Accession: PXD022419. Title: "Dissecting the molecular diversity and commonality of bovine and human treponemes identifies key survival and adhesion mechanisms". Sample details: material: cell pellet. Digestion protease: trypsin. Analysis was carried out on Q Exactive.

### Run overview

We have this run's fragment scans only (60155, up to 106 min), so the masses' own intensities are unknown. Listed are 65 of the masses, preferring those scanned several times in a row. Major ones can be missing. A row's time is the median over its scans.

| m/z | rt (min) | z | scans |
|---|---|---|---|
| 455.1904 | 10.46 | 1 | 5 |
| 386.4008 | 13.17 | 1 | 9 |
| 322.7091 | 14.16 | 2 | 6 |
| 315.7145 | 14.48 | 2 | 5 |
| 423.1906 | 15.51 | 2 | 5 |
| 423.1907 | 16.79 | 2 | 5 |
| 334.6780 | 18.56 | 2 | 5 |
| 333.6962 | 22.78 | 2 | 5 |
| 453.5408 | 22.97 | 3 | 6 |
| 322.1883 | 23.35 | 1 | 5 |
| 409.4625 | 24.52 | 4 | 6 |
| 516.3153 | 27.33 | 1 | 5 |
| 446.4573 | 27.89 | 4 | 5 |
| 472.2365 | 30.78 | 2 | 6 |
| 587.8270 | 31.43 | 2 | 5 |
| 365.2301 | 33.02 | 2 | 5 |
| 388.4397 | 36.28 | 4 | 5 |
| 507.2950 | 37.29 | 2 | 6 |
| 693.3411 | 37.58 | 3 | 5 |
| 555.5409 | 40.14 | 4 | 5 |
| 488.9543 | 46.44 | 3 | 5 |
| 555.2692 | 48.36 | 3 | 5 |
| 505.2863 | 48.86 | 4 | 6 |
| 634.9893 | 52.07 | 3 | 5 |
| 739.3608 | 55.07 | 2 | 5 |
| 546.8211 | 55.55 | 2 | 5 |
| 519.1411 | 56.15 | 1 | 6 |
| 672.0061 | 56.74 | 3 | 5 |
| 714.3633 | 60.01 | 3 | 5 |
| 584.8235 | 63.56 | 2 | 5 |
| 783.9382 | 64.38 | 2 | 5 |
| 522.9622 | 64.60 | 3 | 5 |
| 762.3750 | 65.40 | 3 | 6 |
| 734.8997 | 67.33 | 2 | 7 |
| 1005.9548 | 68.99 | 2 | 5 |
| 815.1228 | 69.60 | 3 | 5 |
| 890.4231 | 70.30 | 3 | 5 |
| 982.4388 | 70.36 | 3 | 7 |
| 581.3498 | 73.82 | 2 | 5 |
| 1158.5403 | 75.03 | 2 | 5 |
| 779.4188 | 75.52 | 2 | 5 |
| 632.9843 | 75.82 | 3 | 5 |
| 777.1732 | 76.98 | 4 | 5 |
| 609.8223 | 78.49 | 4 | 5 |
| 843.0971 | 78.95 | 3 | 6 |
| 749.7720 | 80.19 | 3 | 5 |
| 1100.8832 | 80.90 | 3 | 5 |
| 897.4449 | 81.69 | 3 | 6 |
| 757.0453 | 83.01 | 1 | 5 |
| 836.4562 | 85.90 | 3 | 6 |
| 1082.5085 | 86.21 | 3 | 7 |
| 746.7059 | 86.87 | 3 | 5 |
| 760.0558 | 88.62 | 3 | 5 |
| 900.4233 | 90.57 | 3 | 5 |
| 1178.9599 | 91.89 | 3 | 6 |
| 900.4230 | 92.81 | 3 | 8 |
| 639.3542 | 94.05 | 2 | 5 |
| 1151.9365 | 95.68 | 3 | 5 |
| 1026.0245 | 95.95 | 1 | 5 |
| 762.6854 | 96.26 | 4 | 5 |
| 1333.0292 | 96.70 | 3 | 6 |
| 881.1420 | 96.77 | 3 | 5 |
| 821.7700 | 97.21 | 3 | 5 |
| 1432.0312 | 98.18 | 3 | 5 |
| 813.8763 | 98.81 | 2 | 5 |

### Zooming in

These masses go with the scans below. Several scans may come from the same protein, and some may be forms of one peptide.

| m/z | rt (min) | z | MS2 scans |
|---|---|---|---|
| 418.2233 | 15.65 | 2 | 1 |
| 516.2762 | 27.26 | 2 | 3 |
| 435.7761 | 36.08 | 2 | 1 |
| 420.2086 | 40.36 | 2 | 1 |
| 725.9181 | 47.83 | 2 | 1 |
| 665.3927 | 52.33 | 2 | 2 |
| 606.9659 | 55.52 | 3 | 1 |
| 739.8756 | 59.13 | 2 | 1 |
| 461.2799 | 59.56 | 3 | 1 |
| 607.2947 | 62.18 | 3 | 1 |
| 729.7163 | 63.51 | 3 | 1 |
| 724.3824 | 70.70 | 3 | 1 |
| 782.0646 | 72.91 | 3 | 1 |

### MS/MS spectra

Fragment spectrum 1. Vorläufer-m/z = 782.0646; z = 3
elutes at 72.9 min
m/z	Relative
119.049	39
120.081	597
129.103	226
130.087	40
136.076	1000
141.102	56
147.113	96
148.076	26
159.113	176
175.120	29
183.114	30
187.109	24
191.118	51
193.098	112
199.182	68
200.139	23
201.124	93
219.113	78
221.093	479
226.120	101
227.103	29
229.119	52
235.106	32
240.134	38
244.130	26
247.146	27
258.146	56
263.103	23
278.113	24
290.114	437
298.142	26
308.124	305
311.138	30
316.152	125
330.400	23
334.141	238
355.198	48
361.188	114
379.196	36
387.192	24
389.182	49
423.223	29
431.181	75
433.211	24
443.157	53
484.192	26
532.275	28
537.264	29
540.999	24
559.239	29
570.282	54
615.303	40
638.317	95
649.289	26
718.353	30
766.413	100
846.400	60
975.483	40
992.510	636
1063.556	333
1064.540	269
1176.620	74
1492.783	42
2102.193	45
What each peak is:
120.081	immonium F
129.103	y1-H2O
130.087	y1-NH3
136.076	immonium Y
147.113	y1
159.113	int. SV-CO
183.114	int. LS-H2O
187.109	int. SV
191.118	int. FA-CO
193.098	a2
201.124	int. LS
219.113	int. FA
221.093	b2
226.120	int. GSV-H2O
227.103	int. PE
229.119	int. DL
244.130	int. GSV
247.146	int. VF
258.146	y2-H2O
290.114	b3-H2O
298.142	int. APE
308.124	b3
316.152	int. DLS
334.141	int. FAD
355.198	int. PEK
389.182	b4-H2O
423.223	y3
431.181	int. DLSD
433.211	int. VFAD
532.275	y9++
537.264	y4
638.317	y5
766.413	y6
975.483	y8-NH3
992.510	y8
1063.556	y9
1176.620	y10
Potential peptides:
1. YGSVFADLSDLIAPEKTNFEK	confident, 99%
From: ABC transporter, solute-binding protein (FUT82_03110, A0A0B7GVX3, Treponema phagedenis)

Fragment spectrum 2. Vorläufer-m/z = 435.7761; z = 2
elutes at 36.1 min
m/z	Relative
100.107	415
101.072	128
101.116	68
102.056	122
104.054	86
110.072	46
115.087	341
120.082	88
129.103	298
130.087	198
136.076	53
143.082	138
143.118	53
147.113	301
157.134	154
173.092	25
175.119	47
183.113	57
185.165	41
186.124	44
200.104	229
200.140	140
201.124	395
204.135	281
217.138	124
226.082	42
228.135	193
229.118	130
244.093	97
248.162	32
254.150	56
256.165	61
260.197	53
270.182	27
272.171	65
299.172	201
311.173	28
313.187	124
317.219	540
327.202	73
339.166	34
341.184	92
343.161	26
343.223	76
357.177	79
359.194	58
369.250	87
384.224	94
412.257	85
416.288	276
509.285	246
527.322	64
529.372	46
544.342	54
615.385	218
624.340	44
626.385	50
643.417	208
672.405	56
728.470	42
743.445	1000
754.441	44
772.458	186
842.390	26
What each peak is:
101.072	immonium Q
115.087	a2
129.103	y1-H2O
130.087	y1-NH3
143.082	b2
147.113	y1
186.124	y2-H2O
204.135	y2
256.165	b3
270.182	int. VIG
299.172	int. AQV
313.187	int. LAQ
317.219	y3
327.202	b4
384.224	int. ALAQ
412.257	int. LAQV
416.288	y4
527.322	y5-NH3
544.342	y5
615.385	y6
728.470	y7
Potential peptides:
1. AALAQVIGK	confident, 99%
From: ABC transporter, solute-binding protein (FUT82_03110, A0A0B7GVX3, Treponema phagedenis)
Looks chimeric with: VENLVGIK, charge 2, m/z 436.27; its peaks: b2 229.118, y2 260.197, b3 343.161, y5 529.372, y6 643.417, y7 772.458

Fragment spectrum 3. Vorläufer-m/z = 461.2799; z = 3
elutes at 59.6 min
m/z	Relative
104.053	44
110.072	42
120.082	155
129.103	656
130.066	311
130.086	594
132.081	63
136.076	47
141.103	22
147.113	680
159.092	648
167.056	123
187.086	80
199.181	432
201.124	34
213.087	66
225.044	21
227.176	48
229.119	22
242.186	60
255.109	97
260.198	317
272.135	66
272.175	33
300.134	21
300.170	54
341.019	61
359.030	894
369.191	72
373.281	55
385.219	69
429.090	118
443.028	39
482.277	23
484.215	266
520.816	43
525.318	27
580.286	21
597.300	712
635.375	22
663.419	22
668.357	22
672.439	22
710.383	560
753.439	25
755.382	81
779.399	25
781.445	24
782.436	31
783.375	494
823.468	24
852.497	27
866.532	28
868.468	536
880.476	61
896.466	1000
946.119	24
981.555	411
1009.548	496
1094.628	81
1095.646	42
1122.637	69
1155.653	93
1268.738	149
What each peak is:
129.103	y1-H2O
130.086	y1-NH3
147.113	y1
159.092	immonium W
199.181	a2
227.176	b2
242.186	y2-H2O
260.198	y2
369.191	int. DRP
373.281	y3
385.219	int. IDR
484.215	int. DRPD
520.816	y8++
672.439	y5
710.383	b6
823.468	b7
981.555	a8
1009.548	b8
1122.637	b9
1155.653	y9
1268.738	y10
Potential peptides:
1. IIDRPDLWLLK	confident, 99%
From: Uncharacterized protein (TPHV1_10190, A0A0B7GSQ5, Treponema phagedenis)

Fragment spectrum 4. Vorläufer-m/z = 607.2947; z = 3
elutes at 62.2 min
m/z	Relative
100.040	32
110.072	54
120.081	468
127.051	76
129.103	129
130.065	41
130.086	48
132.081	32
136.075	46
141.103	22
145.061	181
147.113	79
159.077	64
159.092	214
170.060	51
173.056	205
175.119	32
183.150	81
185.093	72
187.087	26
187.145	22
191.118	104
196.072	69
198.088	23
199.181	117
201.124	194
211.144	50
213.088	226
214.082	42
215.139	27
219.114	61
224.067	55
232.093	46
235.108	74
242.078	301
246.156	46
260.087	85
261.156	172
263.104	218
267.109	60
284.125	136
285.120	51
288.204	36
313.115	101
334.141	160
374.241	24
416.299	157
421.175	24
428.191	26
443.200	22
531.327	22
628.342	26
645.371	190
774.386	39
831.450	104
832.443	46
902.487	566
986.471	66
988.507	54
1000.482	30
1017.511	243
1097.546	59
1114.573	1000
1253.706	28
What each peak is:
120.081	immonium F
129.103	y1-H2O
130.086	y1-NH3
145.061	a2
147.113	y1
159.077	int. SA
159.092	immonium W
173.056	b2
183.150	int. IP-CO
185.093	int. PD-CO
191.118	int. AF-CO
211.144	int. IP
213.088	int. PD
219.114	int. AF
232.093	a3
235.108	int. FD-CO
242.078	b3-H2O
260.087	b3
263.104	int. FD
284.125	int. PDA
313.115	b4-H2O
334.141	int. AFD
416.299	y3
421.175	int. SAFD
531.327	y4
628.342	y5-NH3
645.371	y5
831.450	y6
902.487	y7
1000.482	y8-NH3
1017.511	y8
1097.546	y9-NH3
1114.573	y9
Potential peptides:
1. N[+0.9840]GSAFDIPDAWNDRIK	confident, 98%
From: ABC transporter, solute-binding protein (FUT82_03110, A0A0B7GVX3, Treponema phagedenis)

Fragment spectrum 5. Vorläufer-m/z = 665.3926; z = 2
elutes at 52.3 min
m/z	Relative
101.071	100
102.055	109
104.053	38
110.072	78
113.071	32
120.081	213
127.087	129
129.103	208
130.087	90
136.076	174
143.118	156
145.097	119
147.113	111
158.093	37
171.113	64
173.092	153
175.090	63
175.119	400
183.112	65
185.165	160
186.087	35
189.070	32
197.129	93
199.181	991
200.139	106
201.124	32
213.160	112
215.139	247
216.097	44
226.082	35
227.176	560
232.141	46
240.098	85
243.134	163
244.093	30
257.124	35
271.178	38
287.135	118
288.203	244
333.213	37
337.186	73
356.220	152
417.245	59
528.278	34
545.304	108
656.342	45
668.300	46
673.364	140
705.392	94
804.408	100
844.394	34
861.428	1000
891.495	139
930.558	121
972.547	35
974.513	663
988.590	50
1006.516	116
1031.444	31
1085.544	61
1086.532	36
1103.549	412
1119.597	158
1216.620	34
What each peak is:
129.103	y1-H2O
130.087	y1-NH3
145.097	a2
147.113	y1
173.092	b2
287.135	b3
333.213	y3
930.558	y10
Potential peptides:
1. TANIGGSILAVSVK	doubtful, 25%
From: ABC transporter, solute-binding protein (FUT82_03110, A0A0B7GVX3, Treponema phagedenis), if the peptide is right
Looks chimeric with: LLELGMQQEIR, charge 2, m/z 665.37; its peaks: y1 175.119, b2 227.176, y2 288.203, b3 356.220, y3 417.245, y4 545.304, y5 673.364, y6 804.408, y7 861.428, y8 974.513, y9 1103.549

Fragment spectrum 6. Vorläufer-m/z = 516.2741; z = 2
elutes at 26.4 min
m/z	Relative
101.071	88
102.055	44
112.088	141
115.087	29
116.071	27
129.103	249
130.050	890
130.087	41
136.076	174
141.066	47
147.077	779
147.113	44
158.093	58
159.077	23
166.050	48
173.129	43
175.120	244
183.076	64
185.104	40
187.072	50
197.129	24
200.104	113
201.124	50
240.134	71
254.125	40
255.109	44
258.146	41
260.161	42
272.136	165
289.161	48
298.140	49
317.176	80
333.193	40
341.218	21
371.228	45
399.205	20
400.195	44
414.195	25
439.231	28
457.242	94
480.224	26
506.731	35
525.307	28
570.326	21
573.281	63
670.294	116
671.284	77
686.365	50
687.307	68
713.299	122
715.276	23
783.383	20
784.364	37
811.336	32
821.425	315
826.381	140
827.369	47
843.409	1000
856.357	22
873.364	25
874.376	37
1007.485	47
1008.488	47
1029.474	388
What each peak is:
101.071	immonium Q
102.055	immonium E
130.050	y1-NH3
147.077	y1
183.076	b2-NH3
200.104	b2
260.161	y2
371.228	int. KEI
439.231	b4-H2O
457.242	b4
570.326	b5
Potential peptides:
1. AQKEIDSLQ	confident, 99%
From: ABC transporter, solute-binding protein (FUT82_03110, A0A0B7GVX3, Treponema phagedenis)

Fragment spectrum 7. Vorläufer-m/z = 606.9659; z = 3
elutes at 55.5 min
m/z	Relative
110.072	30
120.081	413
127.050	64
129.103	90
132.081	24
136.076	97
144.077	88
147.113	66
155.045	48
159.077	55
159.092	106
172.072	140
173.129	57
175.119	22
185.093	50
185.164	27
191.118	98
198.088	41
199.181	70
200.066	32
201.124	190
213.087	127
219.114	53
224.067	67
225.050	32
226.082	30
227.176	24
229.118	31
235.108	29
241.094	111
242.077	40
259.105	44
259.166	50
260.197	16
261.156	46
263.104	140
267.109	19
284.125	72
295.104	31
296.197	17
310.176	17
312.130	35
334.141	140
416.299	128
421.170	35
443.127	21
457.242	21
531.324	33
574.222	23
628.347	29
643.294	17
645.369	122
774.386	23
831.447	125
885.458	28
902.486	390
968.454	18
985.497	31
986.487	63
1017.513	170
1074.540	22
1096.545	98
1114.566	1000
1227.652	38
Against scan 4, the neutral mass is about 0.99 Da lighter. Recurring here: that scan's y1, y3, y4, y5, y6, y7, y8 and y9. Moved by the same mass: that scan's b2 to 172.072, b3 to 259.105.
What each peak is:
120.081	immonium F
129.103	y1-H2O
144.077	a2
147.113	y1
155.045	b2-NH3
159.077	int. SA
159.092	immonium W
172.072	b2
185.093	int. PD-CO
191.118	int. AF-CO
201.124	int. DI-CO
213.087	int. PD
219.114	int. AF
229.118	int. DI
235.108	int. FD-CO
241.094	b3-H2O
242.077	b3-NH3
259.105	b3
260.197	y2
263.104	int. FD
284.125	int. PDA
312.130	b4-H2O
334.141	int. AFD
416.299	y3
421.170	int. SAFD
531.324	y4
574.222	b6-H2O
628.347	y5-NH3
645.369	y5
831.447	y6
885.458	y7-NH3
902.486	y7
1017.513	y8
1114.566	y9
1227.652	y10
Potential peptides:
1. NGSAFDIPDAWNDRIK	confident, 99%
From: ABC transporter, solute-binding protein (FUT82_03110, A0A0B7GVX3, Treponema phagedenis)

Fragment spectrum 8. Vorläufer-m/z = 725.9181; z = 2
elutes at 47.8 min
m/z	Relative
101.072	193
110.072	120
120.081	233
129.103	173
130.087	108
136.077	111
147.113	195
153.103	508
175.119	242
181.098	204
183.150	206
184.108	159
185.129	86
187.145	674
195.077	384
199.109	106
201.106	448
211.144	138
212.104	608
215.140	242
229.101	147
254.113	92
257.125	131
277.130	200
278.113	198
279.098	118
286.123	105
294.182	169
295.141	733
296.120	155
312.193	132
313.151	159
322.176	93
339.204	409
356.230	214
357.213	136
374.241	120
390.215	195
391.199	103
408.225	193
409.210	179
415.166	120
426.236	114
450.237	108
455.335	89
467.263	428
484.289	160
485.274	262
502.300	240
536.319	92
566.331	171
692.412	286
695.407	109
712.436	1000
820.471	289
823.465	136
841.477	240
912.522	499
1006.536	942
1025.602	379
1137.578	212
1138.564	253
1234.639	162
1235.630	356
What each peak is:
101.072	immonium Q
129.103	y1-H2O
130.087	y1-NH3
147.113	y1
184.108	a2
195.077	b2-NH3
212.104	b2
295.141	b3-H2O
313.151	b3
339.204	int. PIQ
356.230	y3-H2O
357.213	y3-NH3
374.241	y3
408.225	b4-H2O
409.210	b4-NH3
426.236	b4
467.263	int. PIQQ
484.289	y4-H2O
485.274	y4-NH3
502.300	y4
566.331	int. PIQQV
695.407	y6-NH3
712.436	y6
823.465	y7-H2O
841.477	y7
912.522	y8
1025.602	y9
Potential peptides:
1. NPTLLAEPIQQVK	confident, 99%
From: Uncharacterized protein (TPHV1_10190, A0A0B7GSQ5, Treponema phagedenis)
Looks chimeric with: TLPMGEQGVVYVR, charge 2, m/z 724.88; its peaks: y1 175.119, b2 215.140, b3 312.193, y4 536.319, y6 692.412, y7 820.471, y9 1006.536, y10 1137.578

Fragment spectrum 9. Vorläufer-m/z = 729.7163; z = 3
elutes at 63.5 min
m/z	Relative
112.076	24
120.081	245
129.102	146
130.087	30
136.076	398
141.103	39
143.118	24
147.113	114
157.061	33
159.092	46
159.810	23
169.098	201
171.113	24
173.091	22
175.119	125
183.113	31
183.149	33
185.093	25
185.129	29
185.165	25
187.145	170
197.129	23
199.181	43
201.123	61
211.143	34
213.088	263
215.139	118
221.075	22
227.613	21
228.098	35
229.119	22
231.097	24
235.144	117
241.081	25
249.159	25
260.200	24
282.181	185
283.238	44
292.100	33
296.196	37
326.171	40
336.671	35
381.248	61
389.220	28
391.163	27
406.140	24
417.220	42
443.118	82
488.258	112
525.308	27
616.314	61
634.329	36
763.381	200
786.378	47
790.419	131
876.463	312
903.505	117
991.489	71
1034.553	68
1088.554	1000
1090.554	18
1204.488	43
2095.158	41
What each peak is:
120.081	immonium F
141.103	int. PA-CO
169.098	int. PA
175.119	y1
185.093	int. PD-CO
185.129	int. AL
187.145	a2
197.129	b2-H2O
201.123	int. DI-CO
213.088	int. PD
215.139	b2
229.119	int. DI
282.181	int. PAL
326.171	int. PDI
381.248	int. PALV
389.220	int. IFQ
391.163	int. VSGM[+15.9949]
406.140	int. SGM[+15.9949]N
417.220	y3
488.258	y4
616.314	y5
763.381	y6
876.463	y7
991.489	y8
1088.554	y9
Potential peptides:
1. LTPALVSGM[+15.9949]NVPDIFQAQNR	fairly confident, 90%
From: ABC transporter, solute-binding protein (FUT82_03110, A0A0B7GVX3, Treponema phagedenis)

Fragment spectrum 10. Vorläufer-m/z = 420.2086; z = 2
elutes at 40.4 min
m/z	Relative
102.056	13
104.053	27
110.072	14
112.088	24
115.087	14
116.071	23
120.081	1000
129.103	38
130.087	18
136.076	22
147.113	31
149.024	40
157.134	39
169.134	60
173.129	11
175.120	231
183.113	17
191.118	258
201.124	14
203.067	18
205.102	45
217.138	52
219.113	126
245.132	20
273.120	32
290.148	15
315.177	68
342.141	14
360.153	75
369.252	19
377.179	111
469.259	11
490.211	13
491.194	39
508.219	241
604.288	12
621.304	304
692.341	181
What each peak is:
104.053	immonium M
112.088	immonium R-NH3
120.081	immonium F
175.120	y1
191.118	a2
203.067	int. SD
217.138	int. LM-CO
219.113	b2
245.132	int. LM
273.120	y2-NH3
290.148	y2
360.153	y3-NH3
377.179	y3
490.211	y4-H2O
491.194	y4-NH3
508.219	y4
621.304	y5
692.341	y6
Potential peptides:
1. FALMSDR	confident, 99%
From: ABC transporter, solute-binding protein (FUT82_03110, A0A0B7GVX3, Treponema phagedenis)

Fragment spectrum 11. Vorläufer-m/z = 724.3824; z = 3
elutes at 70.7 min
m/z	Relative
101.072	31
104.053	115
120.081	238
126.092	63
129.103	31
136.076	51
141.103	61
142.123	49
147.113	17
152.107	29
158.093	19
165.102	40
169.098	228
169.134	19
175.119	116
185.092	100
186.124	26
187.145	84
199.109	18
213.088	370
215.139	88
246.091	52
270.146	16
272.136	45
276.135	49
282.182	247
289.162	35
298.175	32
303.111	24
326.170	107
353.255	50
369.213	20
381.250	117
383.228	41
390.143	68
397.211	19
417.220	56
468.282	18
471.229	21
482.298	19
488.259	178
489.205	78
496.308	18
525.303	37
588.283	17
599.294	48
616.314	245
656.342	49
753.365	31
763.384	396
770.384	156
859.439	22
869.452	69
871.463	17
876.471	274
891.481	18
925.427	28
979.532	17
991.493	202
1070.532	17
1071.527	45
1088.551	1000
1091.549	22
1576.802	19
Relative to scan 9, this peptide measures about 16.00 Da lighter. Shared peaks include scan 9's y1, y3, y4, y5, y6, y7, y8 and y9.
What each peak is:
101.072	immonium Q
104.053	immonium M
120.081	immonium F
141.103	int. PA-CO
158.093	y1-NH3
169.098	int. PA
175.119	y1
185.092	int. PD-CO
187.145	a2
199.109	int. TP
213.088	int. PD
215.139	b2
246.091	int. MN
270.146	int. TPA
272.136	y2-NH3
276.135	int. FQ
282.182	int. PAL
289.162	y2
303.111	int. GMN
326.170	int. PDI
381.250	int. PALV
383.228	b4
390.143	int. SGMN
417.220	y3
468.282	int. PALVS
471.229	y4-NH3
488.259	y4
496.308	b5
525.303	int. PALVSG
599.294	y5-NH3
616.314	y5
763.384	y6
859.439	y7-NH3
876.471	y7
991.493	y8
1070.532	y9-H2O
1071.527	y9-NH3
1088.551	y9
Potential peptides:
1. LTPALVSGMNVPDIFQAQNR	confident, 99%
From: ABC transporter, solute-binding protein (FUT82_03110, A0A0B7GVX3, Treponema phagedenis)

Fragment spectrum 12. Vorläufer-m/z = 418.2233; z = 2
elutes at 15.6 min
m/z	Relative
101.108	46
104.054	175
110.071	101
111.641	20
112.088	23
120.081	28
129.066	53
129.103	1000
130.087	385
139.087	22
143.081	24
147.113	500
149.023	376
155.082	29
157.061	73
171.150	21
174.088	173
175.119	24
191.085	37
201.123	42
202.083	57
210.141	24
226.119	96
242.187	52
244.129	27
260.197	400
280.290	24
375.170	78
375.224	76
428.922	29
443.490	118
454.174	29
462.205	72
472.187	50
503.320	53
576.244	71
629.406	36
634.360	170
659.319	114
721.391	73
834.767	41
What each peak is:
101.108	immonium K
104.054	immonium M
129.103	y1-H2O
130.087	y1-NH3
147.113	y1
174.088	a2
202.083	b2
242.187	y2-H2O
244.129	int. KD
260.197	y2
375.170	int. MKD
375.224	y3
462.205	int. SMKD
503.320	y4
576.244	b5
634.360	y5
721.391	y6
Potential peptides:
1. NSMKDLK	confident, 99%
From: ABC transporter, solute-binding protein (FUT82_03110, A0A0B7GVX3, Treponema phagedenis)

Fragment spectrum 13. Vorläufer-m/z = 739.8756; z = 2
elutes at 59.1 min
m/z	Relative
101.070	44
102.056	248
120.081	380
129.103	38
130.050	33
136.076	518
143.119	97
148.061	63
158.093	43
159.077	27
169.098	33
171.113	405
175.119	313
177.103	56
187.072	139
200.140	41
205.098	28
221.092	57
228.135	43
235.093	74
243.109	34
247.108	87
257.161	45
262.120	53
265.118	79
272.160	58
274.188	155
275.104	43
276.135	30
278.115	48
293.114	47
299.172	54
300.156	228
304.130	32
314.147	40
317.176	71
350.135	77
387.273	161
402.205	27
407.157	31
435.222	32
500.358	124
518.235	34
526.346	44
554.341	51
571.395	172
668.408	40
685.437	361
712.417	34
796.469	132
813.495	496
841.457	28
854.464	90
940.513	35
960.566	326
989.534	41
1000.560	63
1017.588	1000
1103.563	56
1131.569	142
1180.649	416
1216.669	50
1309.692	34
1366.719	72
What each peak is:
102.056	immonium E
130.050	y1-H2O
136.076	immonium Y
148.061	y1
235.093	y2
526.346	a5
554.341	b5
854.464	b7
1131.569	b9
Potential peptides:
1. GRLNIWNYNISE	tentative, 60%
From: Uncharacterized protein (TPHV1_10190, A0A0B7GSQ5, Treponema phagedenis), if the peptide is right
Looks chimeric with: LGEYGFQNALIVR, charge 2, m/z 740.40; its peaks: b2 171.113, y1 175.119, y2 274.188, b3 300.156, y3 387.273, y4 500.358, y5 571.395, y6 685.437, y7 813.495, y8 960.566, y9 1017.588, y10 1180.649, y11 1309.692, y12 1366.719

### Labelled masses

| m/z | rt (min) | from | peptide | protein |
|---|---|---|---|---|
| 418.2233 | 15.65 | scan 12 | NSMKDLK | ABC transporter, solute-binding protein (A0A0B7GVX3) |
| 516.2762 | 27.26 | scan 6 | AQKEIDSLQ | ABC transporter, solute-binding protein (A0A0B7GVX3) |
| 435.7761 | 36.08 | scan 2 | AALAQVIGK | ABC transporter, solute-binding protein (A0A0B7GVX3) |
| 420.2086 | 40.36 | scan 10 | FALMSDR | ABC transporter, solute-binding protein (A0A0B7GVX3) |
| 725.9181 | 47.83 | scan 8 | NPTLLAEPIQQVK | Uncharacterized protein (A0A0B7GSQ5) |
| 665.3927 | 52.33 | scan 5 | TANIGGSILAVSVK (only a guess) | ABC transporter, solute-binding protein (A0A0B7GVX3), if the peptide is right |
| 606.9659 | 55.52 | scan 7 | NGSAFDIPDAWNDRIK | ABC transporter, solute-binding protein (A0A0B7GVX3) |
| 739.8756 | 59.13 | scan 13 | GRLNIWNYNISE (uncertain) | Uncharacterized protein (A0A0B7GSQ5), if the peptide is right |
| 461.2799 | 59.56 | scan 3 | IIDRPDLWLLK | Uncharacterized protein (A0A0B7GSQ5) |
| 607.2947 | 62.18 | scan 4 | N[+0.9840]GSAFDIPDAWNDRIK | ABC transporter, solute-binding protein (A0A0B7GVX3) |
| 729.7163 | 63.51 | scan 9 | LTPALVSGM[+15.9949]NVPDIFQAQNR | ABC transporter, solute-binding protein (A0A0B7GVX3) |
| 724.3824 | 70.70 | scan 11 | LTPALVSGMNVPDIFQAQNR | ABC transporter, solute-binding protein (A0A0B7GVX3) |
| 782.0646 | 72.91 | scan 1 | YGSVFADLSDLIAPEKTNFEK | ABC transporter, solute-binding protein (A0A0B7GVX3) |

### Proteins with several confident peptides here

- Scans 1, 2, 4, 6, 7, 9, 10, 11 and 12: 7 peptides of ABC transporter, solute-binding protein (FUT82_03110, A0A0B7GVX3, Treponema phagedenis). These scans cover residues 81-100, 109-138, 244-259, 281-287, 330-336 and 421-429 of its 429 residues. Scan 5 may belong here too.
- Scans 3 and 8: 2 peptides of Uncharacterized protein (TPHV1_10190, A0A0B7GSQ5, Treponema phagedenis). These scans cover residues 107-117 and 150-162 of its 174 residues. Scan 13 may belong here too.